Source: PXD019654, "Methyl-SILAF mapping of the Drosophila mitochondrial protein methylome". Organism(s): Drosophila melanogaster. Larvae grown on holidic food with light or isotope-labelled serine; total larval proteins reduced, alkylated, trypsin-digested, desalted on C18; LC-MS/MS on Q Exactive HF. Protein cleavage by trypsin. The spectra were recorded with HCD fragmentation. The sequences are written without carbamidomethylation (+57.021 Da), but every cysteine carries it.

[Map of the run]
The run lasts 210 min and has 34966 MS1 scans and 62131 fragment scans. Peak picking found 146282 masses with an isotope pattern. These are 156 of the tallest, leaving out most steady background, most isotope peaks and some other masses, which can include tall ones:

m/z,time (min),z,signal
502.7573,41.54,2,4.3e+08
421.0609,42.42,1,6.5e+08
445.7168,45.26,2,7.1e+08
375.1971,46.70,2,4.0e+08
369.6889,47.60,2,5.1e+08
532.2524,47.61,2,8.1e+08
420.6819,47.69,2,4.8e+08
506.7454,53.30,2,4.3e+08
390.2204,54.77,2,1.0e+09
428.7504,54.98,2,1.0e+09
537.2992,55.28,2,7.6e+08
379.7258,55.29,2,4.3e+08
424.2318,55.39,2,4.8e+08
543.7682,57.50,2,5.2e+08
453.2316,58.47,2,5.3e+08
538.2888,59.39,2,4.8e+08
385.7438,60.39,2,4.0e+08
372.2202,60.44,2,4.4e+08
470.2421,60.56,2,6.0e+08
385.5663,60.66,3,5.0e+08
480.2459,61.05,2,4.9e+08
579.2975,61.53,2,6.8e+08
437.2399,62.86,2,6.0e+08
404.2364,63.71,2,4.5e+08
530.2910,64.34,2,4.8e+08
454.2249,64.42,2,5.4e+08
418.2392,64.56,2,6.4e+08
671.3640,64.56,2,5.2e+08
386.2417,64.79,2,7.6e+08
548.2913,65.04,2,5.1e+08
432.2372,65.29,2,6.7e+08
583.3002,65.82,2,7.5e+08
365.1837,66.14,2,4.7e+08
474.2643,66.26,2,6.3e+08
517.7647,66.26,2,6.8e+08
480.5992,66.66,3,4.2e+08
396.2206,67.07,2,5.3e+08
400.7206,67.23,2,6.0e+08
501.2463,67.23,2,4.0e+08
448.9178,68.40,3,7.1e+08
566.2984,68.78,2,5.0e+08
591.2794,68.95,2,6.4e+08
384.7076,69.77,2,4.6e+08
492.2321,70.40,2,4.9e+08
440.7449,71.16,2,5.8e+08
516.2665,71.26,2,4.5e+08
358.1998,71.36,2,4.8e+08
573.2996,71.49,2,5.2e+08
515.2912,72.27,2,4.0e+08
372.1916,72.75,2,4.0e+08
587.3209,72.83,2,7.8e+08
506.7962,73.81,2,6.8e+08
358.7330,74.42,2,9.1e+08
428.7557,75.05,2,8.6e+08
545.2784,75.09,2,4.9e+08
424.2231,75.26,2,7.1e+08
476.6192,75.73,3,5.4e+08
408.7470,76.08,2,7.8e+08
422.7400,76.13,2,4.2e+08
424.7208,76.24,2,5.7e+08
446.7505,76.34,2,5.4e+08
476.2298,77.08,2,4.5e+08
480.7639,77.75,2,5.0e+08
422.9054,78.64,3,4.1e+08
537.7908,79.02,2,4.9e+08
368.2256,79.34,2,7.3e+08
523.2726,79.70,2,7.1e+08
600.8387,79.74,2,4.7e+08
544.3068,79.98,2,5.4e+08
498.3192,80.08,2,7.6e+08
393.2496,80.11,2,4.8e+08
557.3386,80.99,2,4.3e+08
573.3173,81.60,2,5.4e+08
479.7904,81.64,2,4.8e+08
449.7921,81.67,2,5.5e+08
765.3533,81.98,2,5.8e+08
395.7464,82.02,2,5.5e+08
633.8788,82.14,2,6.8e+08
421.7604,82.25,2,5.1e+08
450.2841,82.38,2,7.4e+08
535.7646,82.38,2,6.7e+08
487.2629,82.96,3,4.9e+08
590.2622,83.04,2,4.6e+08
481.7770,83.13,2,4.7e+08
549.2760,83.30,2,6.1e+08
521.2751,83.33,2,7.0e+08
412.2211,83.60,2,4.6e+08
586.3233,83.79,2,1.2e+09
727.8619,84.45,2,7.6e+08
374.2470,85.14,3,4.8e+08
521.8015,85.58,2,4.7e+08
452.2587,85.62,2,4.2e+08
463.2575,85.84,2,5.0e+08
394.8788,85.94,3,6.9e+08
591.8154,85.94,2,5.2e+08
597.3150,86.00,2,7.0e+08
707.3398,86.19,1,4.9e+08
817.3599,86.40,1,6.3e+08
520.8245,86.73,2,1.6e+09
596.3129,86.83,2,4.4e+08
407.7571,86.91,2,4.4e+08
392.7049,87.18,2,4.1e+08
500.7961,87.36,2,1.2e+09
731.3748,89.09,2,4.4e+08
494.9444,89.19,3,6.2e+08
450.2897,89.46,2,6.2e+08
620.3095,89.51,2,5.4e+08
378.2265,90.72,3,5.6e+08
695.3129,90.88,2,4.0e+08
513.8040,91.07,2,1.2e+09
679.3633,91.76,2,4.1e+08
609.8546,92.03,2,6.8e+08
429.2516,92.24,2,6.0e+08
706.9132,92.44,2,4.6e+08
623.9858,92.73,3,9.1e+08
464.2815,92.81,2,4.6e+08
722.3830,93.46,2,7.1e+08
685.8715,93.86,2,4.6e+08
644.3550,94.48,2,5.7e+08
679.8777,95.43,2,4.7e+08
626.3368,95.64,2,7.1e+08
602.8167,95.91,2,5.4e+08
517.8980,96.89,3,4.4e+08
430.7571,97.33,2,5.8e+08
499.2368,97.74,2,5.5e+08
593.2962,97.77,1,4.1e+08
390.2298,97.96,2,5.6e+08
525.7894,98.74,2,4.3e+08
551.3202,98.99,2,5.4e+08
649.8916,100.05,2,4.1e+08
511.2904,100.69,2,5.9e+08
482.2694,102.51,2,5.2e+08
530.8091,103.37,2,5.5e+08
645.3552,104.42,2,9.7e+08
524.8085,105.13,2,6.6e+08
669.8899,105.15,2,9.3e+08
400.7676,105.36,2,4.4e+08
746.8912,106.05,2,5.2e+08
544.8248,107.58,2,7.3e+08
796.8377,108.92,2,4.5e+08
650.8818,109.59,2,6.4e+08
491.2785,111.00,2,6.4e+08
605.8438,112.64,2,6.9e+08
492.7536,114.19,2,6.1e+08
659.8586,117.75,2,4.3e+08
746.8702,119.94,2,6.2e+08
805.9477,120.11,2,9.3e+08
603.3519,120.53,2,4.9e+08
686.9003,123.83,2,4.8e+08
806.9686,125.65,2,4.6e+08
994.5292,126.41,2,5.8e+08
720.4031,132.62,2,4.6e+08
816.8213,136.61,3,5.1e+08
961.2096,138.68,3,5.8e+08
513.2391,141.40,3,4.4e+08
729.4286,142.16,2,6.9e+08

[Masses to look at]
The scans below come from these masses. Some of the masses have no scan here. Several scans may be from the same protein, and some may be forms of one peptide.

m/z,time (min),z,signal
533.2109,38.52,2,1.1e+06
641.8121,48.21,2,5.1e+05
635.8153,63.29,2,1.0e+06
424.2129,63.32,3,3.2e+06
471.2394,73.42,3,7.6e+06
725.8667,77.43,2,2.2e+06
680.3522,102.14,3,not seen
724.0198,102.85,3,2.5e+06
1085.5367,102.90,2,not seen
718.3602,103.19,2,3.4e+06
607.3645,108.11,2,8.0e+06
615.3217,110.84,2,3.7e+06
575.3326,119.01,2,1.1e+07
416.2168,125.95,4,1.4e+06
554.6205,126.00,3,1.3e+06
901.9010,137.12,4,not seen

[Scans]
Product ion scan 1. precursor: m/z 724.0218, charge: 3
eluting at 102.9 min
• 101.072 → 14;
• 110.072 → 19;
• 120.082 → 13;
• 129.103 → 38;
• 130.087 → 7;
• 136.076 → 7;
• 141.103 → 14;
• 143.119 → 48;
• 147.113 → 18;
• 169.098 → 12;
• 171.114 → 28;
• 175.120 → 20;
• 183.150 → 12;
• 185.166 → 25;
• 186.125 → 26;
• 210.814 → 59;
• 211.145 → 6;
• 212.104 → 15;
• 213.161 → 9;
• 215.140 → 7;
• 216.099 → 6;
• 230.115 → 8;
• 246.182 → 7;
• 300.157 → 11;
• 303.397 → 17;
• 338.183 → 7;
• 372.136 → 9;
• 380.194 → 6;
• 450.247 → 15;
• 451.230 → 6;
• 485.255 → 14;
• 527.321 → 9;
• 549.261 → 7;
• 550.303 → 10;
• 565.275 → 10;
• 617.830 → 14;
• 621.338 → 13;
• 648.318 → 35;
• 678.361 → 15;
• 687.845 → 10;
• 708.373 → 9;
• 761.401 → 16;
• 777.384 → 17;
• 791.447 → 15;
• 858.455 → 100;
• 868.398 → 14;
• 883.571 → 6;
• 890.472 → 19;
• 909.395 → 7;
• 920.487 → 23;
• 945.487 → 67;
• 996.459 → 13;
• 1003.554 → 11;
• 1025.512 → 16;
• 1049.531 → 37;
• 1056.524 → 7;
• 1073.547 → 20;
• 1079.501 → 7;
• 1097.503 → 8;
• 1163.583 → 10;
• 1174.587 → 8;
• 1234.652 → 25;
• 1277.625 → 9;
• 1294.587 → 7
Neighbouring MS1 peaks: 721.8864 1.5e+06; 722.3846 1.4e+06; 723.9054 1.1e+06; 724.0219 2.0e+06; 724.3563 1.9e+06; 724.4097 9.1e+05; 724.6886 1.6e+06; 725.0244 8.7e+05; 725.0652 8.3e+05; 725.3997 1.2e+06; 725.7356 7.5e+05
Proposed peptides: {"AVEIHASCQTQSPLYFYR": "near certain"}
Protein: carboxylesterase (clt, Q9W2F4)
Ion assignments:
• 101.072 → 14 "immonium Q";
• 110.072 → 19 "immonium H";
• 120.082 → 13 "immonium F";
• 129.103 → 38 "unknown";
• 130.087 → 7 "unknown";
• 136.076 → 7 "immonium Y";
• 141.103 → 14 "unknown";
• 143.119 → 48 "a2";
• 147.113 → 18 "unknown";
• 169.098 → 12 "unknown";
• 171.114 → 28 "b2";
• 175.120 → 20 "y1";
• 183.150 → 12 "internal PL-CO";
• 185.166 → 25 "unknown";
• 186.125 → 26 "unknown";
• 210.814 → 59 "unknown";
• 211.145 → 6 "internal PL";
• 212.104 → 15 "internal QT-H2O";
• 213.161 → 9 "unknown";
• 215.140 → 7 "unknown";
• 216.099 → 6 "internal QS";
• 230.115 → 8 "internal QT";
• 246.182 → 7 "unknown";
• 300.157 → 11 "b3";
• 303.397 → 17 "unknown";
• 338.183 → 7 "y2";
• 372.136 → 9 "unknown";
• 380.194 → 6 "internal EIH";
• 450.247 → 15 "unknown";
• 451.230 → 6 "internal EIHA";
• 485.255 → 14 "y3";
• 527.321 → 9 "unknown";
• 549.261 → 7 "b10^2";
• 550.303 → 10 "b5";
• 565.275 → 10 "unknown";
• 617.830 → 14 "unknown";
• 621.338 → 13 "b6";
• 648.318 → 35 "y4";
• 678.361 → 15 "unknown";
• 687.845 → 10 "unknown";
• 708.373 → 9 "b7";
• 761.401 → 16 "y5";
• 777.384 → 17 "unknown";
• 791.447 → 15 "unknown";
• 858.455 → 100 "y6";
• 868.398 → 14 "b8";
• 883.571 → 6 "unknown";
• 890.472 → 19 "unknown";
• 909.395 → 7 "unknown";
• 920.487 → 23 "unknown";
• 945.487 → 67 "y7";
• 996.459 → 13 "b9";
• 1003.554 → 11 "unknown";
• 1025.512 → 16 "unknown";
• 1049.531 → 37 "unknown";
• 1056.524 → 7 "y8-NH3";
• 1073.547 → 20 "y8";
• 1079.501 → 7 "b10-H2O";
• 1097.503 → 8 "b10";
• 1163.583 → 10 "unknown";
• 1174.587 → 8 "y9";
• 1234.652 → 25 "unknown";
• 1277.625 → 9 "unknown";
• 1294.587 → 7 "b12-H2O"

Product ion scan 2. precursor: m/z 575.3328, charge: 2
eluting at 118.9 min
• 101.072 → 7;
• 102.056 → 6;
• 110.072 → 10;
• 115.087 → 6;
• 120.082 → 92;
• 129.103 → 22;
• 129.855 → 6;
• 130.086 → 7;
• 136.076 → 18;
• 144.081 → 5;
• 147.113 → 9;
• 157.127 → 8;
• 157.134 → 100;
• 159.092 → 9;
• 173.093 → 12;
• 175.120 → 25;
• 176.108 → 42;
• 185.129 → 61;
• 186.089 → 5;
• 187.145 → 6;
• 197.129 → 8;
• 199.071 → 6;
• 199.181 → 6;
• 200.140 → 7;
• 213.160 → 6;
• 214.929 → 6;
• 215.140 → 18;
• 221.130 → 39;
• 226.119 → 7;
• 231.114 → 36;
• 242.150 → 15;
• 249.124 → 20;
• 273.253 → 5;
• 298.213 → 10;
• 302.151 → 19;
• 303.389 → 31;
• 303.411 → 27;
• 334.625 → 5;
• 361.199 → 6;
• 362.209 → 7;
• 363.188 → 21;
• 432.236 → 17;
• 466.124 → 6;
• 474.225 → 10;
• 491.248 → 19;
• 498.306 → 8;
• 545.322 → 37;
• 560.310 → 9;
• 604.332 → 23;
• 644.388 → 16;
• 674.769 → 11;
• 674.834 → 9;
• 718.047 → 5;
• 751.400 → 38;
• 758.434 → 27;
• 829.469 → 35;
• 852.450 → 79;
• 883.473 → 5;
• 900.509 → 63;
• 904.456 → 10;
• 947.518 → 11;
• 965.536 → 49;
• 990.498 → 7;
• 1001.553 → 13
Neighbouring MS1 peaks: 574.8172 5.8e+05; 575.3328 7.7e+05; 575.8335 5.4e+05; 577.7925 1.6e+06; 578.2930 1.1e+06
Proposed peptides: {"ALLTFLQSEK": "near certain"}
Protein: carboxylesterase (clt, Q9W2F4)
Ion assignments:
• 101.072 → 7 "immonium Q";
• 102.056 → 6 "immonium E";
• 110.072 → 10 "unknown";
• 115.087 → 6 "unknown";
• 120.082 → 92 "immonium F";
• 129.103 → 22 "y1-H2O";
• 129.855 → 6 "unknown";
• 130.086 → 7 "y1-NH3";
• 136.076 → 18 "unknown";
• 144.081 → 5 "unknown";
• 147.113 → 9 "y1";
• 157.127 → 8 "unknown";
• 157.134 → 100 "a2";
• 159.092 → 9 "unknown";
• 173.093 → 12 "unknown";
• 175.120 → 25 "unknown";
• 176.108 → 42 "unknown";
• 185.129 → 61 "b2";
• 186.089 → 5 "unknown";
• 187.145 → 6 "internal LT-CO";
• 197.129 → 8 "internal LT-H2O";
• 199.071 → 6 "unknown";
• 199.181 → 6 "unknown";
• 200.140 → 7 "unknown";
• 213.160 → 6 "unknown";
• 214.929 → 6 "unknown";
• 215.140 → 18 "internal LT";
• 221.130 → 39 "internal TF-CO";
• 226.119 → 7 "unknown";
• 231.114 → 36 "internal TF-H2O";
• 242.150 → 15 "internal LQ";
• 249.124 → 20 "internal TF";
• 273.253 → 5 "unknown";
• 298.213 → 10 "b3";
• 302.151 → 19 "unknown";
• 303.389 → 31 "unknown";
• 303.411 → 27 "unknown";
• 334.625 → 5 "unknown";
• 361.199 → 6 "unknown";
• 362.209 → 7 "internal LTF";
• 363.188 → 21 "y3";
• 432.236 → 17 "unknown";
• 466.124 → 6 "unknown";
• 474.225 → 10 "y4-NH3";
• 491.248 → 19 "y4";
• 498.306 → 8 "unknown";
• 545.322 → 37 "unknown";
• 560.310 → 9 "unknown";
• 604.332 → 23 "y5";
• 644.388 → 16 "unknown";
• 674.769 → 11 "unknown";
• 674.834 → 9 "unknown";
• 718.047 → 5 "unknown";
• 751.400 → 38 "y6";
• 758.434 → 27 "unknown";
• 829.469 → 35 "unknown";
• 852.450 → 79 "y7";
• 883.473 → 5 "unknown";
• 900.509 → 63 "unknown";
• 904.456 → 10 "unknown";
• 947.518 → 11 "y8-H2O";
• 965.536 → 49 "y8";
• 990.498 → 7 "unknown";
• 1001.553 → 13 "unknown"

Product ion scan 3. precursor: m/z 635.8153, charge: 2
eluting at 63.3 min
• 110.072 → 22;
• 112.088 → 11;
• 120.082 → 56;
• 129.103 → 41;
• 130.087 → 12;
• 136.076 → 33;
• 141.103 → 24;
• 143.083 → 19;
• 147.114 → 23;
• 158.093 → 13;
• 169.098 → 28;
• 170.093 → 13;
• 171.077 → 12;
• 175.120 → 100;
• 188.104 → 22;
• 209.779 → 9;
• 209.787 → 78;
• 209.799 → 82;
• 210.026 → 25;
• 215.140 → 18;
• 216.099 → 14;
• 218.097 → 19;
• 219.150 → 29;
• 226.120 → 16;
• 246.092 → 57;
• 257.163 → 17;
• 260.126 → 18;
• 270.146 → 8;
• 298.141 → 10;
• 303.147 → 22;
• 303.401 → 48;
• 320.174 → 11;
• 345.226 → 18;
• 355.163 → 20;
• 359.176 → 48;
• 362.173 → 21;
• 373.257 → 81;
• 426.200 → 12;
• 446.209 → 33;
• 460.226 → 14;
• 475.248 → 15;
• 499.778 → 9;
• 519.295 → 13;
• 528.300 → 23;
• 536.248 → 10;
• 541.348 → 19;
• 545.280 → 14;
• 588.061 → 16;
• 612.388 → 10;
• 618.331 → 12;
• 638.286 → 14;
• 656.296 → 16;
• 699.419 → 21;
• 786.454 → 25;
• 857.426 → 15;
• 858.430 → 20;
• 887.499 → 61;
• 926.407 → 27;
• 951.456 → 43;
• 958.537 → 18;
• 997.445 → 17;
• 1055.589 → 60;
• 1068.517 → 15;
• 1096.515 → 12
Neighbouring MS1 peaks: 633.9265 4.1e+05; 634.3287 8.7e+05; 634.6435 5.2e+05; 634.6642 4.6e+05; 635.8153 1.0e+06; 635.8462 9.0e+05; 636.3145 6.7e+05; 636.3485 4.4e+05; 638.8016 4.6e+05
Proposed peptides: {"YRSENFEAVR": "near certain"}
Protein: carboxylesterase (clt, Q9W2F4)
Ion assignments:
• 110.072 → 22 "unknown";
• 112.088 → 11 "immonium R-NH3";
• 120.082 → 56 "immonium F";
• 129.103 → 41 "unknown";
• 130.087 → 12 "unknown";
• 136.076 → 33 "immonium Y";
• 141.103 → 24 "unknown";
• 143.083 → 19 "unknown";
• 147.114 → 23 "unknown";
• 158.093 → 13 "y1-NH3";
• 169.098 → 28 "unknown";
• 170.093 → 13 "unknown";
• 171.077 → 12 "unknown";
• 175.120 → 100 "y1";
• 188.104 → 22 "unknown";
• 209.779 → 9 "unknown";
• 209.787 → 78 "unknown";
• 209.799 → 82 "unknown";
• 210.026 → 25 "unknown";
• 215.140 → 18 "unknown";
• 216.099 → 14 "unknown";
• 218.097 → 19 "unknown";
• 219.150 → 29 "unknown";
• 226.120 → 16 "unknown";
• 246.092 → 57 "unknown";
• 257.163 → 17 "y2-NH3";
• 260.126 → 18 "unknown";
• 270.146 → 8 "unknown";
• 298.141 → 10 "unknown";
• 303.147 → 22 "b2-NH3";
• 303.401 → 48 "unknown";
• 320.174 → 11 "b2";
• 345.226 → 18 "y3";
• 355.163 → 20 "unknown";
• 359.176 → 48 "unknown";
• 362.173 → 21 "unknown";
• 373.257 → 81 "unknown";
• 426.200 → 12 "unknown";
• 446.209 → 33 "unknown";
• 460.226 → 14 "unknown";
• 475.248 → 15 "unknown";
• 499.778 → 9 "unknown";
• 519.295 → 13 "unknown";
• 528.300 → 23 "unknown";
• 536.248 → 10 "b4";
• 541.348 → 19 "unknown";
• 545.280 → 14 "y9-H2O^2";
• 588.061 → 16 "unknown";
• 612.388 → 10 "unknown";
• 618.331 → 12 "unknown";
• 638.286 → 14 "unknown";
• 656.296 → 16 "unknown";
• 699.419 → 21 "unknown";
• 786.454 → 25 "unknown";
• 857.426 → 15 "unknown";
• 858.430 → 20 "unknown";
• 887.499 → 61 "unknown";
• 926.407 → 27 "b7";
• 951.456 → 43 "y8";
• 958.537 → 18 "unknown";
• 997.445 → 17 "b8";
• 1055.589 → 60 "unknown";
• 1068.517 → 15 "a9";
• 1096.515 → 12 "b9"

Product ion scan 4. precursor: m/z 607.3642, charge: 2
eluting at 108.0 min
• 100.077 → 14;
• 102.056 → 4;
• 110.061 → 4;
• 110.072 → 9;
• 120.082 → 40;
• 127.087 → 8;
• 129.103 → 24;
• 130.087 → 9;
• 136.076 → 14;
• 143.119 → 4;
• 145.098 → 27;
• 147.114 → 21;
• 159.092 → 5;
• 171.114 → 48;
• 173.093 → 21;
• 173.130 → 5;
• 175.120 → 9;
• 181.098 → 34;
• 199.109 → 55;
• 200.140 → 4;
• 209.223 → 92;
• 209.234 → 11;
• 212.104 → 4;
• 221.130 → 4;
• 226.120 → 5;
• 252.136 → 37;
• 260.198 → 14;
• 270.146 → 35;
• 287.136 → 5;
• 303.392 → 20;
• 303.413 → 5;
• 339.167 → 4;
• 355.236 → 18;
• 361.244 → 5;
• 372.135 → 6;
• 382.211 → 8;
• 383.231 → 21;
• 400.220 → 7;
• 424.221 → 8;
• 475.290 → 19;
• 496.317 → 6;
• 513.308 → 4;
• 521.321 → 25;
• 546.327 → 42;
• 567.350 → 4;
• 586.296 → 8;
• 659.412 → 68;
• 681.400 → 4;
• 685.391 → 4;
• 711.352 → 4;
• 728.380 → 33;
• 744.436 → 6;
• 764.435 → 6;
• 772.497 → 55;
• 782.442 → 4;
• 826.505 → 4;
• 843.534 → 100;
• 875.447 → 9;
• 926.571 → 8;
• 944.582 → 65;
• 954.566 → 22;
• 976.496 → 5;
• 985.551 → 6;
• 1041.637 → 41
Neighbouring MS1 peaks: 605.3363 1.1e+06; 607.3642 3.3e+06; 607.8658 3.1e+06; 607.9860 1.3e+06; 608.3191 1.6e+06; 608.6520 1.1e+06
Proposed peptides: {"ATPTAILANTLK": "near certain"}
Protein: carboxylesterase (clt, Q9W2F4)
Ion assignments:
• 100.077 → 14 "unknown";
• 102.056 → 4 "unknown";
• 110.061 → 4 "unknown";
• 110.072 → 9 "unknown";
• 120.082 → 40 "unknown";
• 127.087 → 8 "unknown";
• 129.103 → 24 "y1-H2O";
• 130.087 → 9 "y1-NH3";
• 136.076 → 14 "unknown";
• 143.119 → 4 "unknown";
• 145.098 → 27 "a2";
• 147.114 → 21 "y1";
• 159.092 → 5 "unknown";
• 171.114 → 48 "internal TP-CO";
• 173.093 → 21 "b2";
• 173.130 → 5 "unknown";
• 175.120 → 9 "unknown";
• 181.098 → 34 "internal TP-H2O";
• 199.109 → 55 "internal TP";
• 200.140 → 4 "unknown";
• 209.223 → 92 "unknown";
• 209.234 → 11 "unknown";
• 212.104 → 4 "unknown";
• 221.130 → 4 "unknown";
• 226.120 → 5 "unknown";
• 252.136 → 37 "b3-H2O";
• 260.198 → 14 "y2";
• 270.146 → 35 "b3";
• 287.136 → 5 "internal ANT";
• 303.392 → 20 "unknown";
• 303.413 → 5 "unknown";
• 339.167 → 4 "unknown";
• 355.236 → 18 "unknown";
• 361.244 → 5 "y3";
• 372.135 → 6 "unknown";
• 382.211 → 8 "unknown";
• 383.231 → 21 "internal PTAI";
• 400.220 → 7 "internal LANT";
• 424.221 → 8 "b5-H2O";
• 475.290 → 19 "y4";
• 496.317 → 6 "internal PTAIL";
• 513.308 → 4 "unknown";
• 521.321 → 25 "y10^2";
• 546.327 → 42 "y5";
• 567.350 → 4 "internal PTAILA";
• 586.296 → 8 "unknown";
• 659.412 → 68 "y6";
• 681.400 → 4 "unknown";
• 685.391 → 4 "unknown";
• 711.352 → 4 "unknown";
• 728.380 → 33 "unknown";
• 744.436 → 6 "unknown";
• 764.435 → 6 "unknown";
• 772.497 → 55 "y7";
• 782.442 → 4 "unknown";
• 826.505 → 4 "y8-NH3";
• 843.534 → 100 "y8";
• 875.447 → 9 "unknown";
• 926.571 → 8 "y9-H2O";
• 944.582 → 65 "y9";
• 954.566 → 22 "unknown";
• 976.496 → 5 "unknown";
• 985.551 → 6 "unknown";
• 1041.637 → 41 "y10"
Further peaks fit a co-eluting peptide: TNKGNAIFTFPNCPIK/3 at m/z 607.99, with 586.30 = b6, 728.38 = y6, 875.45 = y7, 976.50 = y8

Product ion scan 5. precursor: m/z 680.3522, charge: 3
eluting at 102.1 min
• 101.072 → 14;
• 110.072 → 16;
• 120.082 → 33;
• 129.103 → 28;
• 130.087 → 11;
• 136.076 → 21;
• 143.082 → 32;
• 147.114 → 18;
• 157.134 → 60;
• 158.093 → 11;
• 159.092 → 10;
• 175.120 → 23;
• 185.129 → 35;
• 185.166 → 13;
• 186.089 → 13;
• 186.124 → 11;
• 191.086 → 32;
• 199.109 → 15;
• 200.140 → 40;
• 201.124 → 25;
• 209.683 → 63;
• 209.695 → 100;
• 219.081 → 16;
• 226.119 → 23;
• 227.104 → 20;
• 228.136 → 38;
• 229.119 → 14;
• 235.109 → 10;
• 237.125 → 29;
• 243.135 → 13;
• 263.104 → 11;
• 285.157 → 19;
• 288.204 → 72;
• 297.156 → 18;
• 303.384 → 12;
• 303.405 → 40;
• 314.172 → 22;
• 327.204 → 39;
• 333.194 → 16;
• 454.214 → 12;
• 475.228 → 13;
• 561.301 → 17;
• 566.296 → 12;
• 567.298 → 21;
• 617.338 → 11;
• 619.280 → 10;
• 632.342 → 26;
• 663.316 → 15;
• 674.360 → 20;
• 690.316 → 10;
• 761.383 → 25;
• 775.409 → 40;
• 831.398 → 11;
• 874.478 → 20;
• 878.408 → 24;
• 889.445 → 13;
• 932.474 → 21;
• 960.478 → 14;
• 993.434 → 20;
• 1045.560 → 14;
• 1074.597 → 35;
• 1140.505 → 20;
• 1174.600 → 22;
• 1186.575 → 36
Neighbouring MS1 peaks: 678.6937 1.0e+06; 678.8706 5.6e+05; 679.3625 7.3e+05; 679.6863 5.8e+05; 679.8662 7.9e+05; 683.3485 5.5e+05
Proposed peptides: {"NLVLDPQAPEAQEAASDIR isolated at M+2": "near certain"}
Protein: carboxylesterase (clt, Q9W2F4)
Ion assignments:
• 101.072 → 14 "immonium Q";
• 110.072 → 16 "unknown";
• 120.082 → 33 "unknown";
• 129.103 → 28 "unknown";
• 130.087 → 11 "unknown";
• 136.076 → 21 "unknown";
• 143.082 → 32 "unknown";
• 147.114 → 18 "unknown";
• 157.134 → 60 "unknown";
• 158.093 → 11 "y1-NH3";
• 159.092 → 10 "unknown";
• 175.120 → 23 "y1";
• 185.129 → 35 "unknown";
• 185.166 → 13 "unknown";
• 186.089 → 13 "unknown";
• 186.124 → 11 "unknown";
• 191.086 → 32 "unknown";
• 199.109 → 15 "unknown";
• 200.140 → 40 "a2";
• 201.124 → 25 "unknown";
• 209.683 → 63 "unknown";
• 209.695 → 100 "unknown";
• 219.081 → 16 "unknown";
• 226.119 → 23 "unknown";
• 227.104 → 20 "unknown";
• 228.136 → 38 "b2";
• 229.119 → 14 "unknown";
• 235.109 → 10 "unknown";
• 237.125 → 29 "y4-NH3^2";
• 243.135 → 13 "unknown";
• 263.104 → 11 "unknown";
• 285.157 → 19 "unknown";
• 288.204 → 72 "y2";
• 297.156 → 18 "internal PQA";
• 303.384 → 12 "unknown";
• 303.405 → 40 "unknown";
• 314.172 → 22 "unknown";
• 327.204 → 39 "b3";
• 333.194 → 16 "unknown";
• 454.214 → 12 "unknown";
• 475.228 → 13 "unknown";
• 561.301 → 17 "y5";
• 566.296 → 12 "unknown";
• 567.298 → 21 "unknown";
• 617.338 → 11 "unknown";
• 619.280 → 10 "unknown";
• 632.342 → 26 "y6";
• 663.316 → 15 "unknown";
• 674.360 → 20 "unknown";
• 690.316 → 10 "unknown";
• 761.383 → 25 "y7";
• 775.409 → 40 "unknown";
• 831.398 → 11 "unknown";
• 874.478 → 20 "unknown";
• 878.408 → 24 "unknown";
• 889.445 → 13 "y8";
• 932.474 → 21 "unknown";
• 960.478 → 14 "y9";
• 993.434 → 20 "unknown";
• 1045.560 → 14 "unknown";
• 1074.597 → 35 "unknown";
• 1140.505 → 20 "unknown";
• 1174.600 → 22 "unknown";
• 1186.575 → 36 "y11"

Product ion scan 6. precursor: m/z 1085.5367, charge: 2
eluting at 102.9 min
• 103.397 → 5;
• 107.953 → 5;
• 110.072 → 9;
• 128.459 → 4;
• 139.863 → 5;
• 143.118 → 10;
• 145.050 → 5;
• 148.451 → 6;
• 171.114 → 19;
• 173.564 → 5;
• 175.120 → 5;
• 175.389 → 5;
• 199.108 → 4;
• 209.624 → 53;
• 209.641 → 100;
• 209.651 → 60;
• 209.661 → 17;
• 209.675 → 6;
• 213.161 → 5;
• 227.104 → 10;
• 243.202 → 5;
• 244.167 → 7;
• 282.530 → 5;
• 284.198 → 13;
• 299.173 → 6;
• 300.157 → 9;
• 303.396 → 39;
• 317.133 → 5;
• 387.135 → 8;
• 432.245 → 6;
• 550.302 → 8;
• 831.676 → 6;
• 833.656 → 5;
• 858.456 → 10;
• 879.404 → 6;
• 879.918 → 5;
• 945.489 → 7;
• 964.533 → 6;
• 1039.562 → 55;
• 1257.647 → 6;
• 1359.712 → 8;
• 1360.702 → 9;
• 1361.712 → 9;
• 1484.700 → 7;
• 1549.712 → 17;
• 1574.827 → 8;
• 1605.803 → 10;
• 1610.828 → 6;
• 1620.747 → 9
The same neutral mass as scan 1, at another charge and at about the same time. Shared peaks include scan 1's b2, b3, b5, y1, y6 and y7.
Proposed peptides: {"AVEIHASCQTQSPLYFYR": "very likely"}
Protein: carboxylesterase (clt, Q9W2F4)
Ion assignments:
• 103.397 → 5 "unknown";
• 107.953 → 5 "unknown";
• 110.072 → 9 "immonium H";
• 128.459 → 4 "unknown";
• 139.863 → 5 "unknown";
• 143.118 → 10 "a2";
• 145.050 → 5 "unknown";
• 148.451 → 6 "unknown";
• 171.114 → 19 "b2";
• 173.564 → 5 "unknown";
• 175.120 → 5 "y1";
• 175.389 → 5 "unknown";
• 199.108 → 4 "unknown";
• 209.624 → 53 "unknown";
• 209.641 → 100 "unknown";
• 209.651 → 60 "unknown";
• 209.661 → 17 "unknown";
• 209.675 → 6 "unknown";
• 213.161 → 5 "unknown";
• 227.104 → 10 "unknown";
• 243.202 → 5 "unknown";
• 244.167 → 7 "unknown";
• 282.530 → 5 "unknown";
• 284.198 → 13 "unknown";
• 299.173 → 6 "unknown";
• 300.157 → 9 "b3";
• 303.396 → 39 "unknown";
• 317.133 → 5 "unknown";
• 387.135 → 8 "unknown";
• 432.245 → 6 "unknown";
• 550.302 → 8 "b5";
• 831.676 → 6 "unknown";
• 833.656 → 5 "unknown";
• 858.456 → 10 "y6";
• 879.404 → 6 "y14^2";
• 879.918 → 5 "unknown";
• 945.489 → 7 "y7";
• 964.533 → 6 "unknown";
• 1039.562 → 55 "unknown";
• 1257.647 → 6 "unknown";
• 1359.712 → 8 "unknown";
• 1360.702 → 9 "unknown";
• 1361.712 → 9 "unknown";
• 1484.700 → 7 "unknown";
• 1549.712 → 17 "y12";
• 1574.827 → 8 "unknown";
• 1605.803 → 10 "unknown";
• 1610.828 → 6 "unknown";
• 1620.747 → 9 "y13"

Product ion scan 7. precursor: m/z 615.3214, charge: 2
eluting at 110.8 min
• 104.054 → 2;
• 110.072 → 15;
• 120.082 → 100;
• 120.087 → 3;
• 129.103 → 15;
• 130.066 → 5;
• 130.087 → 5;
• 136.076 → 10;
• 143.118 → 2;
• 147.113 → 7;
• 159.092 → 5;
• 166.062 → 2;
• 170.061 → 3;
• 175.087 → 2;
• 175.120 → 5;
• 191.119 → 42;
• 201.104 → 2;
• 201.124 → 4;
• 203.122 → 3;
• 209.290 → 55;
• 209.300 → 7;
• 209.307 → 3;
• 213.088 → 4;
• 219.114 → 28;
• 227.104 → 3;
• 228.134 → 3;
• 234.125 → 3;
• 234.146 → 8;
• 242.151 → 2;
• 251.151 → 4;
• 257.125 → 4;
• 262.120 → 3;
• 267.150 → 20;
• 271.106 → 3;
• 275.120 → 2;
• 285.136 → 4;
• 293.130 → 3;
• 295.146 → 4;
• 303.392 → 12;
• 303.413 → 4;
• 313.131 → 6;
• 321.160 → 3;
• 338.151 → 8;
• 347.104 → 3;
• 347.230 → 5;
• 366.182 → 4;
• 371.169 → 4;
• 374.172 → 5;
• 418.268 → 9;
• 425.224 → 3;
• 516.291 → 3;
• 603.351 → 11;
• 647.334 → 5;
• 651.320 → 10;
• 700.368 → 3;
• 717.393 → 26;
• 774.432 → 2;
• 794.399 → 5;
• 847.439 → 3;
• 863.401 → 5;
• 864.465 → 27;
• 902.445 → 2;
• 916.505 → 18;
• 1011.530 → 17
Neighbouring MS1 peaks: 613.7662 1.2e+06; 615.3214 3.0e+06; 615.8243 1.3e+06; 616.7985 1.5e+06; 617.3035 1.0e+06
Proposed peptides: {"AFFFNGQALSK": "near certain"}
Protein: carboxylesterase (clt, Q9W2F4)
Ion assignments:
• 104.054 → 2 "unknown";
• 110.072 → 15 "unknown";
• 120.082 → 100 "immonium F";
• 120.087 → 3 "unknown";
• 129.103 → 15 "y1-H2O";
• 130.066 → 5 "unknown";
• 130.087 → 5 "y1-NH3";
• 136.076 → 10 "unknown";
• 143.118 → 2 "unknown";
• 147.113 → 7 "y1";
• 159.092 → 5 "unknown";
• 166.062 → 2 "unknown";
• 170.061 → 3 "unknown";
• 175.087 → 2 "unknown";
• 175.120 → 5 "unknown";
• 191.119 → 42 "a2";
• 201.104 → 2 "b2-H2O";
• 201.124 → 4 "internal LS";
• 203.122 → 3 "unknown";
• 209.290 → 55 "unknown";
• 209.300 → 7 "unknown";
• 209.307 → 3 "unknown";
• 213.088 → 4 "unknown";
• 219.114 → 28 "b2";
• 227.104 → 3 "unknown";
• 228.134 → 3 "unknown";
• 234.125 → 3 "internal FN-CO";
• 234.146 → 8 "y2";
• 242.151 → 2 "unknown";
• 251.151 → 4 "unknown";
• 257.125 → 4 "internal GQA";
• 262.120 → 3 "internal FN";
• 267.150 → 20 "internal FF-CO";
• 271.106 → 3 "unknown";
• 275.120 → 2 "unknown";
• 285.136 → 4 "unknown";
• 293.130 → 3 "unknown";
• 295.146 → 4 "internal FF";
• 303.392 → 12 "unknown";
• 303.413 → 4 "unknown";
• 313.131 → 6 "unknown";
• 321.160 → 3 "unknown";
• 338.151 → 8 "unknown";
• 347.104 → 3 "unknown";
• 347.230 → 5 "y3";
• 366.182 → 4 "b3";
• 371.169 → 4 "internal NGQA";
• 374.172 → 5 "unknown";
• 418.268 → 9 "y4";
• 425.224 → 3 "unknown";
• 516.291 → 3 "unknown";
• 603.351 → 11 "y6";
• 647.334 → 5 "unknown";
• 651.320 → 10 "unknown";
• 700.368 → 3 "y7-NH3";
• 717.393 → 26 "y7";
• 774.432 → 2 "unknown";
• 794.399 → 5 "unknown";
• 847.439 → 3 "y8-NH3";
• 863.401 → 5 "unknown";
• 864.465 → 27 "y8";
• 902.445 → 2 "unknown";
• 916.505 → 18 "unknown";
• 1011.530 → 17 "y9"

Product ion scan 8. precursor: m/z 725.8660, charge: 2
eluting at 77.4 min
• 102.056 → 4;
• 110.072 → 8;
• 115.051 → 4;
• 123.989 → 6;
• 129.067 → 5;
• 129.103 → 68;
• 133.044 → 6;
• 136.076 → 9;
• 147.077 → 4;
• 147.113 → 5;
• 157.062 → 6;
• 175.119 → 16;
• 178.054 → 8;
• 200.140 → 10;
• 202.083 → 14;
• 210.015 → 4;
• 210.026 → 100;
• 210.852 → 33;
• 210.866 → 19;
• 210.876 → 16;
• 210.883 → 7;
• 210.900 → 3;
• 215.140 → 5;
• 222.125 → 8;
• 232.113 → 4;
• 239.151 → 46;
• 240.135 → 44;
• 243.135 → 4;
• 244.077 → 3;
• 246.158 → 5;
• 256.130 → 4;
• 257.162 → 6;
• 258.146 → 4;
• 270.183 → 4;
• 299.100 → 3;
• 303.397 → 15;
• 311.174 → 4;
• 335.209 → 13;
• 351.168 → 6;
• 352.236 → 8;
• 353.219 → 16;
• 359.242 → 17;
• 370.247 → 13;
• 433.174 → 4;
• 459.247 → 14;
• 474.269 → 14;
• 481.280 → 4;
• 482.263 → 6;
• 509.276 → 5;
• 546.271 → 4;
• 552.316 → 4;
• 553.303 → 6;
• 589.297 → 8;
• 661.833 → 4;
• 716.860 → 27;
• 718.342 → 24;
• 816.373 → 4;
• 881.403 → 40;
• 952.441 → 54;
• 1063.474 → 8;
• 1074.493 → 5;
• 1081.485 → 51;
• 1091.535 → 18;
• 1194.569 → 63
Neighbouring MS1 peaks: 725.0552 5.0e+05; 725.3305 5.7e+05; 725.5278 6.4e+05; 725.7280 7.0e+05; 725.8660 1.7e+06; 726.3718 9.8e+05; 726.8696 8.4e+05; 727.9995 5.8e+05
Proposed peptides: {"QKLEAYEDDLAR": "near certain"}
Protein: carboxylesterase (clt, Q9W2F4)
Ion assignments:
• 102.056 → 4 "immonium E";
• 110.072 → 8 "unknown";
• 115.051 → 4 "unknown";
• 123.989 → 6 "unknown";
• 129.067 → 5 "unknown";
• 129.103 → 68 "unknown";
• 133.044 → 6 "unknown";
• 136.076 → 9 "immonium Y";
• 147.077 → 4 "unknown";
• 147.113 → 5 "unknown";
• 157.062 → 6 "unknown";
• 175.119 → 16 "y1";
• 178.054 → 8 "unknown";
• 200.140 → 10 "unknown";
• 202.083 → 14 "unknown";
• 210.015 → 4 "unknown";
• 210.026 → 100 "unknown";
• 210.852 → 33 "unknown";
• 210.866 → 19 "unknown";
• 210.876 → 16 "unknown";
• 210.883 → 7 "unknown";
• 210.900 → 3 "unknown";
• 215.140 → 5 "internal LE-CO";
• 222.125 → 8 "unknown";
• 232.113 → 4 "unknown";
• 239.151 → 46 "b2-H2O";
• 240.135 → 44 "b2-NH3";
• 243.135 → 4 "internal LE";
• 244.077 → 3 "unknown";
• 246.158 → 5 "y2";
• 256.130 → 4 "unknown";
• 257.162 → 6 "b2";
• 258.146 → 4 "unknown";
• 270.183 → 4 "unknown";
• 299.100 → 3 "unknown";
• 303.397 → 15 "unknown";
• 311.174 → 4 "unknown";
• 335.209 → 13 "unknown";
• 351.168 → 6 "unknown";
• 352.236 → 8 "b3-H2O";
• 353.219 → 16 "b3-NH3";
• 359.242 → 17 "y3";
• 370.247 → 13 "b3";
• 433.174 → 4 "unknown";
• 459.247 → 14 "unknown";
• 474.269 → 14 "y4";
• 481.280 → 4 "b4-H2O";
• 482.263 → 6 "b4-NH3";
• 509.276 → 5 "unknown";
• 546.271 → 4 "unknown";
• 552.316 → 4 "b5-H2O";
• 553.303 → 6 "b5-NH3";
• 589.297 → 8 "y5";
• 661.833 → 4 "y11^2";
• 716.860 → 27 "precursor-H2O^2";
• 718.342 → 24 "y6";
• 816.373 → 4 "unknown";
• 881.403 → 40 "y7";
• 952.441 → 54 "y8";
• 1063.474 → 8 "y9-H2O";
• 1074.493 → 5 "unknown";
• 1081.485 → 51 "y9";
• 1091.535 → 18 "unknown";
• 1194.569 → 63 "y10"

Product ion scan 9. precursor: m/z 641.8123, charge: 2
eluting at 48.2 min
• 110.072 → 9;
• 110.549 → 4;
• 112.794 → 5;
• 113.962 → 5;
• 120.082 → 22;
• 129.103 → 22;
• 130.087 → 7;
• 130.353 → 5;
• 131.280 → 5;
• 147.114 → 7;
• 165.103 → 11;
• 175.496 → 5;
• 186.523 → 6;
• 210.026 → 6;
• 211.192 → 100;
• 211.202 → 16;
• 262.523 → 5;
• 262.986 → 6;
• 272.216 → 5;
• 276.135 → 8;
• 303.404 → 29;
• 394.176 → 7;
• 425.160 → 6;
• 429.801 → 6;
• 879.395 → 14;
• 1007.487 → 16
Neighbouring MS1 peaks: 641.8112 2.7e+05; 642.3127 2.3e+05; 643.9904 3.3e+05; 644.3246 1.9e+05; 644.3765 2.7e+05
Proposed peptides: {"FQKQELDCSK": "very likely"}
Protein: carboxylesterase (clt, Q9W2F4)
Ion assignments:
• 110.072 → 9 "unknown";
• 110.549 → 4 "unknown";
• 112.794 → 5 "unknown";
• 113.962 → 5 "unknown";
• 120.082 → 22 "immonium F";
• 129.103 → 22 "y1-H2O";
• 130.087 → 7 "y1-NH3";
• 130.353 → 5 "unknown";
• 131.280 → 5 "unknown";
• 147.114 → 7 "y1";
• 165.103 → 11 "unknown";
• 175.496 → 5 "unknown";
• 186.523 → 6 "unknown";
• 210.026 → 6 "unknown";
• 211.192 → 100 "unknown";
• 211.202 → 16 "unknown";
• 262.523 → 5 "unknown";
• 262.986 → 6 "unknown";
• 272.216 → 5 "unknown";
• 276.135 → 8 "b2";
• 303.404 → 29 "unknown";
• 394.176 → 7 "y3";
• 425.160 → 6 "unknown";
• 429.801 → 6 "unknown";
• 879.395 → 14 "y7";
• 1007.487 → 16 "y8"

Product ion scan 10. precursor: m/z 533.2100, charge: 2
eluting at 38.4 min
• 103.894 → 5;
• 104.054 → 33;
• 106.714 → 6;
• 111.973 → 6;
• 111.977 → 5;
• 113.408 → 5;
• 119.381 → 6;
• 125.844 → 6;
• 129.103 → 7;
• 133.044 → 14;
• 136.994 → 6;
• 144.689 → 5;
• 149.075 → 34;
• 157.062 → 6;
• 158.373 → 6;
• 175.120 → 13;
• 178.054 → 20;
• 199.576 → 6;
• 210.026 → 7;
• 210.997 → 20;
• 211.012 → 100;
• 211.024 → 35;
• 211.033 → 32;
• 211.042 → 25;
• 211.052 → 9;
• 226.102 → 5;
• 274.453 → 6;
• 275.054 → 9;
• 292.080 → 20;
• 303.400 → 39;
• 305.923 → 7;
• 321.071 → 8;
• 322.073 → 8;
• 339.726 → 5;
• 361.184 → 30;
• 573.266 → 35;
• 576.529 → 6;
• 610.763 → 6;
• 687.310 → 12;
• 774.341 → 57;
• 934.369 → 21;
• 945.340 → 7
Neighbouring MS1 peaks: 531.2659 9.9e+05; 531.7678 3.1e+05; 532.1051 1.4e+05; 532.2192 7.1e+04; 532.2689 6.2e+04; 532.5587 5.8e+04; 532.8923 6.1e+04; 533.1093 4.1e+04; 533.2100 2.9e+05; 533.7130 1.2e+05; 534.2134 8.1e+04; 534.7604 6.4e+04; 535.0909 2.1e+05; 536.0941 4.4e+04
Proposed peptides: {"MCSNPDGER": "near certain"}
Protein: carboxylesterase (clt, Q9W2F4)
Ion assignments:
• 103.894 → 5 "unknown";
• 104.054 → 33 "immonium M";
• 106.714 → 6 "unknown";
• 111.973 → 6 "unknown";
• 111.977 → 5 "unknown";
• 113.408 → 5 "unknown";
• 119.381 → 6 "unknown";
• 125.844 → 6 "unknown";
• 129.103 → 7 "unknown";
• 133.044 → 14 "immonium C(cam)";
• 136.994 → 6 "unknown";
• 144.689 → 5 "unknown";
• 149.075 → 34 "unknown";
• 157.062 → 6 "unknown";
• 158.373 → 6 "unknown";
• 175.120 → 13 "y1";
• 178.054 → 20 "unknown";
• 199.576 → 6 "unknown";
• 210.026 → 7 "unknown";
• 210.997 → 20 "unknown";
• 211.012 → 100 "unknown";
• 211.024 → 35 "unknown";
• 211.033 → 32 "unknown";
• 211.042 → 25 "unknown";
• 211.052 → 9 "unknown";
• 226.102 → 5 "unknown";
• 274.453 → 6 "unknown";
• 275.054 → 9 "unknown";
• 292.080 → 20 "b2";
• 303.400 → 39 "unknown";
• 305.923 → 7 "unknown";
• 321.071 → 8 "unknown";
• 322.073 → 8 "unknown";
• 339.726 → 5 "unknown";
• 361.184 → 30 "y3";
• 573.266 → 35 "y5";
• 576.529 → 6 "unknown";
• 610.763 → 6 "unknown";
• 687.310 → 12 "y6";
• 774.341 → 57 "y7";
• 934.369 → 21 "y8";
• 945.340 → 7 "unknown"

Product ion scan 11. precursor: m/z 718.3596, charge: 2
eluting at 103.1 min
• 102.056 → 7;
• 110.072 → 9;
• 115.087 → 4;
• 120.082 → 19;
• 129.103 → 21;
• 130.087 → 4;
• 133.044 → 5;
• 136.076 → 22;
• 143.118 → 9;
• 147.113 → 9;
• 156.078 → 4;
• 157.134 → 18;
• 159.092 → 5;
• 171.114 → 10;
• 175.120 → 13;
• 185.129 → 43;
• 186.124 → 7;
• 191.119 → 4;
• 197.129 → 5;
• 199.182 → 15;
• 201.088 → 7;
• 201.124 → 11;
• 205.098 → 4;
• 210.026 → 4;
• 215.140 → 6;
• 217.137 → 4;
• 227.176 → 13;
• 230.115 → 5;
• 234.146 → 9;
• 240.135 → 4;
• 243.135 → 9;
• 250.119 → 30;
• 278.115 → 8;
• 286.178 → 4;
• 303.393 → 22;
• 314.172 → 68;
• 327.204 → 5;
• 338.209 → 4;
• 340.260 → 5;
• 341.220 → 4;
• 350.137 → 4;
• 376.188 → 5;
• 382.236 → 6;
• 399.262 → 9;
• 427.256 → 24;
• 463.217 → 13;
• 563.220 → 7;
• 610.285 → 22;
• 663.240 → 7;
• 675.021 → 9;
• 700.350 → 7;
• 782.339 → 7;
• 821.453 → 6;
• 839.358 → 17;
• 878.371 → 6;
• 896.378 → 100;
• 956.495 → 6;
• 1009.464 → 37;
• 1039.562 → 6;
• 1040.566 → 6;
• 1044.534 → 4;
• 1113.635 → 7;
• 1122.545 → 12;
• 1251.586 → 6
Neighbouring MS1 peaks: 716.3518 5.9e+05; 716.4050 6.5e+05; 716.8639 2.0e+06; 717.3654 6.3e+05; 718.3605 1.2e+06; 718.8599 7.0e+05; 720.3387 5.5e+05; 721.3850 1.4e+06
Proposed peptides: {"LAELLGGGDFGGDSK": "near certain"}
Protein: carboxylesterase (clt, Q9W2F4)
Ion assignments:
• 102.056 → 7 "immonium E";
• 110.072 → 9 "unknown";
• 115.087 → 4 "unknown";
• 120.082 → 19 "immonium F";
• 129.103 → 21 "y1-H2O";
• 130.087 → 4 "y1-NH3";
• 133.044 → 5 "unknown";
• 136.076 → 22 "unknown";
• 143.118 → 9 "internal LG-CO";
• 147.113 → 9 "y1";
• 156.078 → 4 "unknown";
• 157.134 → 18 "a2";
• 159.092 → 5 "unknown";
• 171.114 → 10 "internal LG";
• 175.120 → 13 "unknown";
• 185.129 → 43 "b2";
• 186.124 → 7 "unknown";
• 191.119 → 4 "unknown";
• 197.129 → 5 "unknown";
• 199.182 → 15 "internal LL-CO";
• 201.088 → 7 "internal AE";
• 201.124 → 11 "unknown";
• 205.098 → 4 "internal FG";
• 210.026 → 4 "unknown";
• 215.140 → 6 "internal EL-CO";
• 217.137 → 4 "unknown";
• 227.176 → 13 "internal LL";
• 230.115 → 5 "unknown";
• 234.146 → 9 "y2";
• 240.135 → 4 "unknown";
• 243.135 → 9 "internal EL";
• 250.119 → 30 "unknown";
• 278.115 → 8 "unknown";
• 286.178 → 4 "a3";
• 303.393 → 22 "unknown";
• 314.172 → 68 "b3";
• 327.204 → 5 "unknown";
• 338.209 → 4 "unknown";
• 340.260 → 5 "unknown";
• 341.220 → 4 "internal LLGG";
• 350.137 → 4 "unknown";
• 376.188 → 5 "unknown";
• 382.236 → 6 "unknown";
• 399.262 → 9 "a4";
• 427.256 → 24 "b4";
• 463.217 → 13 "y5";
• 563.220 → 7 "unknown";
• 610.285 → 22 "y6";
• 663.240 → 7 "unknown";
• 675.021 → 9 "unknown";
• 700.350 → 7 "unknown";
• 782.339 → 7 "y8";
• 821.453 → 6 "unknown";
• 839.358 → 17 "y9";
• 878.371 → 6 "y10-H2O";
• 896.378 → 100 "y10";
• 956.495 → 6 "unknown";
• 1009.464 → 37 "y11";
• 1039.562 → 6 "unknown";
• 1040.566 → 6 "unknown";
• 1044.534 → 4 "unknown";
• 1113.635 → 7 "unknown";
• 1122.545 → 12 "y12";
• 1251.586 → 6 "y13"

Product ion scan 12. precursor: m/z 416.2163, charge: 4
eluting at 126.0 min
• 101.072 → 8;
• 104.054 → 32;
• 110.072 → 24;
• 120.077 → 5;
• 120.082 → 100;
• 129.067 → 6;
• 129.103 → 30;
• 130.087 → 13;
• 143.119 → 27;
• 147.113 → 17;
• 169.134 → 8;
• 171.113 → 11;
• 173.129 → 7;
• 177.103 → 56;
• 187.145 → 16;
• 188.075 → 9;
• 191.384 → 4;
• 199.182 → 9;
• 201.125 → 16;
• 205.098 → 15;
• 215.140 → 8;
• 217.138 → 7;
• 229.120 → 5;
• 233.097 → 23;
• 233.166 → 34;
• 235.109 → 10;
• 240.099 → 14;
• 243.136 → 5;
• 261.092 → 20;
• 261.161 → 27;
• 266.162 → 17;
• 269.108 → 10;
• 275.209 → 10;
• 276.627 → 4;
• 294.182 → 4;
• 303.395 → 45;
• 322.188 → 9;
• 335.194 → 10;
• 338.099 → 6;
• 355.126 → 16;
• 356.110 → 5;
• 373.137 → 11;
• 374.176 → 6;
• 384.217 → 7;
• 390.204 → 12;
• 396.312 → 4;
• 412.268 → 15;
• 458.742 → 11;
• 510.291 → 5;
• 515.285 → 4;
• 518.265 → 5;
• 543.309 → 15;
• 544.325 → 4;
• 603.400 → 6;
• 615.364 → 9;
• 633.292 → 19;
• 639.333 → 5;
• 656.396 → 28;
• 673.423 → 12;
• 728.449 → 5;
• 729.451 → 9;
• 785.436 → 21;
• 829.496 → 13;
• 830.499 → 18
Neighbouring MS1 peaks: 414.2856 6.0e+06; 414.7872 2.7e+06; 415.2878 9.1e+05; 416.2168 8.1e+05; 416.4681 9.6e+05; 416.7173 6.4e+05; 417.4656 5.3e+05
Proposed peptides: {"FLEQDIMELMHKK": "near certain"}
Protein: carboxylesterase (clt, Q9W2F4)
Ion assignments:
• 101.072 → 8 "immonium Q";
• 104.054 → 32 "immonium M";
• 110.072 → 24 "immonium H";
• 120.077 → 5 "unknown";
• 120.082 → 100 "immonium F";
• 129.067 → 6 "unknown";
• 129.103 → 30 "y1-H2O";
• 130.087 → 13 "y1-NH3";
• 143.119 → 27 "unknown";
• 147.113 → 17 "y1";
• 169.134 → 8 "unknown";
• 171.113 → 11 "unknown";
• 173.129 → 7 "unknown";
• 177.103 → 56 "unknown";
• 187.145 → 16 "unknown";
• 188.075 → 9 "unknown";
• 191.384 → 4 "unknown";
• 199.182 → 9 "unknown";
• 201.125 → 16 "internal DI-CO";
• 205.098 → 15 "unknown";
• 215.140 → 8 "internal LE-CO";
• 217.138 → 7 "unknown";
• 229.120 → 5 "internal DI";
• 233.097 → 23 "internal ME-CO";
• 233.166 → 34 "a2";
• 235.109 → 10 "unknown";
• 240.099 → 14 "unknown";
• 243.136 → 5 "internal LE";
• 261.092 → 20 "internal ME";
• 261.161 → 27 "b2";
• 266.162 → 17 "internal HK";
• 269.108 → 10 "internal MH";
• 275.209 → 10 "y2";
• 276.627 → 4 "unknown";
• 294.182 → 4 "unknown";
• 303.395 → 45 "unknown";
• 322.188 → 9 "unknown";
• 335.194 → 10 "unknown";
• 338.099 → 6 "unknown";
• 355.126 → 16 "internal EQD-H2O";
• 356.110 → 5 "unknown";
• 373.137 → 11 "internal EQD";
• 374.176 → 6 "internal IME";
• 384.217 → 7 "y6-H2O^2";
• 390.204 → 12 "b3";
• 396.312 → 4 "unknown";
• 412.268 → 15 "y3";
• 458.742 → 11 "y7^2";
• 510.291 → 5 "internal LMHK";
• 515.285 → 4 "y8^2";
• 518.265 → 5 "b4";
• 543.309 → 15 "y4";
• 544.325 → 4 "unknown";
• 603.400 → 6 "unknown";
• 615.364 → 9 "unknown";
• 633.292 → 19 "b5";
• 639.333 → 5 "unknown";
• 656.396 → 28 "y5";
• 673.423 → 12 "unknown";
• 728.449 → 5 "unknown";
• 729.451 → 9 "unknown";
• 785.436 → 21 "y6";
• 829.496 → 13 "unknown";
• 830.499 → 18 "unknown"

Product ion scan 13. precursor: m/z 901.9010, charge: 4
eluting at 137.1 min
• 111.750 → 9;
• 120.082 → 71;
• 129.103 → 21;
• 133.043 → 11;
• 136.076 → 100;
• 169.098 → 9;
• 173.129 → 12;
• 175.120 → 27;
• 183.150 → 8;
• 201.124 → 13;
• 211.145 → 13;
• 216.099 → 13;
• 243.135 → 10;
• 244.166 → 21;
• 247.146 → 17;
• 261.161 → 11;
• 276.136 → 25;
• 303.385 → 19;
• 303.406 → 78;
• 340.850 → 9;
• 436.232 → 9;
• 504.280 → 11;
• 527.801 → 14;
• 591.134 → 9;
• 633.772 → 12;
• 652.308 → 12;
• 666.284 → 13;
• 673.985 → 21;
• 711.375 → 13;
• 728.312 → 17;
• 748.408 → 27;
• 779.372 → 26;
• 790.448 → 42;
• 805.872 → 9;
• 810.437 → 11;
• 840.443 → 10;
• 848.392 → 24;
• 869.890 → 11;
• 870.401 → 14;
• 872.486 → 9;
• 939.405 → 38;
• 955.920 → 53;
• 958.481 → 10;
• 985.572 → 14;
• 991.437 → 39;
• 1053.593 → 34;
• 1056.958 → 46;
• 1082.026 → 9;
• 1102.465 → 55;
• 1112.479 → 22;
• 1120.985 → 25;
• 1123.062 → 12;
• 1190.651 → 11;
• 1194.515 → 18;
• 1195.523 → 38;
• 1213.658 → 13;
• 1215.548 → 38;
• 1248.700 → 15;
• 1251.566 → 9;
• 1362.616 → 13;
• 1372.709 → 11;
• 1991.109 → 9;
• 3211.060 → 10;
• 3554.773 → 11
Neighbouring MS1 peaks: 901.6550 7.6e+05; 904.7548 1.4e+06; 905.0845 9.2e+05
Proposed peptides: {"GVAHADDICYLFQMAGDETEMNRDDLMVTER isolated at M+2": "near certain"}
Protein: carboxylesterase (clt, Q9W2F4)
Ion assignments:
• 111.750 → 9 "unknown";
• 120.082 → 71 "immonium F";
• 129.103 → 21 "a2";
• 133.043 → 11 "immonium C(cam)";
• 136.076 → 100 "immonium Y";
• 169.098 → 9 "unknown";
• 173.129 → 12 "internal VT-CO";
• 175.120 → 27 "y1";
• 183.150 → 8 "unknown";
• 201.124 → 13 "internal VT";
• 211.145 → 13 "unknown";
• 216.099 → 13 "unknown";
• 243.135 → 10 "unknown";
• 244.166 → 21 "unknown";
• 247.146 → 17 "unknown";
• 261.161 → 11 "internal LF";
• 276.136 → 25 "b6^2";
• 303.385 → 19 "unknown";
• 303.406 → 78 "unknown";
• 340.850 → 9 "unknown";
• 436.232 → 9 "b5";
• 504.280 → 11 "y4";
• 527.801 → 14 "unknown";
• 591.134 → 9 "unknown";
• 633.772 → 12 "unknown";
• 652.308 → 12 "unknown";
• 666.284 → 13 "b7";
• 673.985 → 21 "unknown";
• 711.375 → 13 "unknown";
• 728.312 → 17 "unknown";
• 748.408 → 27 "y6";
• 779.372 → 26 "b8";
• 790.448 → 42 "unknown";
• 805.872 → 9 "unknown";
• 810.437 → 11 "unknown";
• 840.443 → 10 "unknown";
• 848.392 → 24 "unknown";
• 869.890 → 11 "y14^2";
• 870.401 → 14 "unknown";
• 872.486 → 9 "unknown";
• 939.405 → 38 "b9";
• 955.920 → 53 "y16^2";
• 958.481 → 10 "unknown";
• 985.572 → 14 "unknown";
• 991.437 → 39 "y17^2";
• 1053.593 → 34 "unknown";
• 1056.958 → 46 "y18^2";
• 1082.026 → 9 "unknown";
• 1102.465 → 55 "b10";
• 1112.479 → 22 "b20^2";
• 1120.985 → 25 "y19^2";
• 1123.062 → 12 "unknown";
• 1190.651 → 11 "unknown";
• 1194.515 → 18 "y20^2";
• 1195.523 → 38 "unknown";
• 1213.658 → 13 "unknown";
• 1215.548 → 38 "b11";
• 1248.700 → 15 "unknown";
• 1251.566 → 9 "unknown";
• 1362.616 → 13 "b12";
• 1372.709 → 11 "unknown";
• 1991.109 → 9 "unknown";
• 3211.060 → 10 "unknown";
• 3554.773 → 11 "unknown"

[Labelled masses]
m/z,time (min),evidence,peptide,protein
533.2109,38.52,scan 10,MCSNPDGER,clt
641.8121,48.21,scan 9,FQKQELDCSK,clt
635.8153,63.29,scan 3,YRSENFEAVR,clt
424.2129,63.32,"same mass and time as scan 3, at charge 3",YRSENFEAVR,clt
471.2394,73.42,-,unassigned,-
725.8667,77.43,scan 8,QKLEAYEDDLAR,clt
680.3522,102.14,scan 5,NLVLDPQAPEAQEAASDIR isolated at M+2,clt
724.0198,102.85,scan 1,AVEIHASCQTQSPLYFYR,clt
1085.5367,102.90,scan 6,AVEIHASCQTQSPLYFYR,clt
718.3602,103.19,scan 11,LAELLGGGDFGGDSK,clt
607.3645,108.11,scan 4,ATPTAILANTLK,clt
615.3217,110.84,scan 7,AFFFNGQALSK,clt
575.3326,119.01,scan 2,ALLTFLQSEK,clt
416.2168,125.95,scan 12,FLEQDIMELMHKK,clt
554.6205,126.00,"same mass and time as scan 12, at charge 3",FLEQDIMELMHKK,clt
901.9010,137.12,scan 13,GVAHADDICYLFQMAGDETEMNRDDLMVTER isolated at M+2,clt

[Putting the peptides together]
- Scans 1, 2, 3, 4, 5, 6, 7, 8, 9, 10, 11, 12 and 13: 12 peptides of carboxylesterase (clt, Q9W2F4). These scans cover residues 69-78, 251-287, 315-327, 353-364, 369-398, 420-437, 458-488, 531-539 and 550-559 of its 562 residues.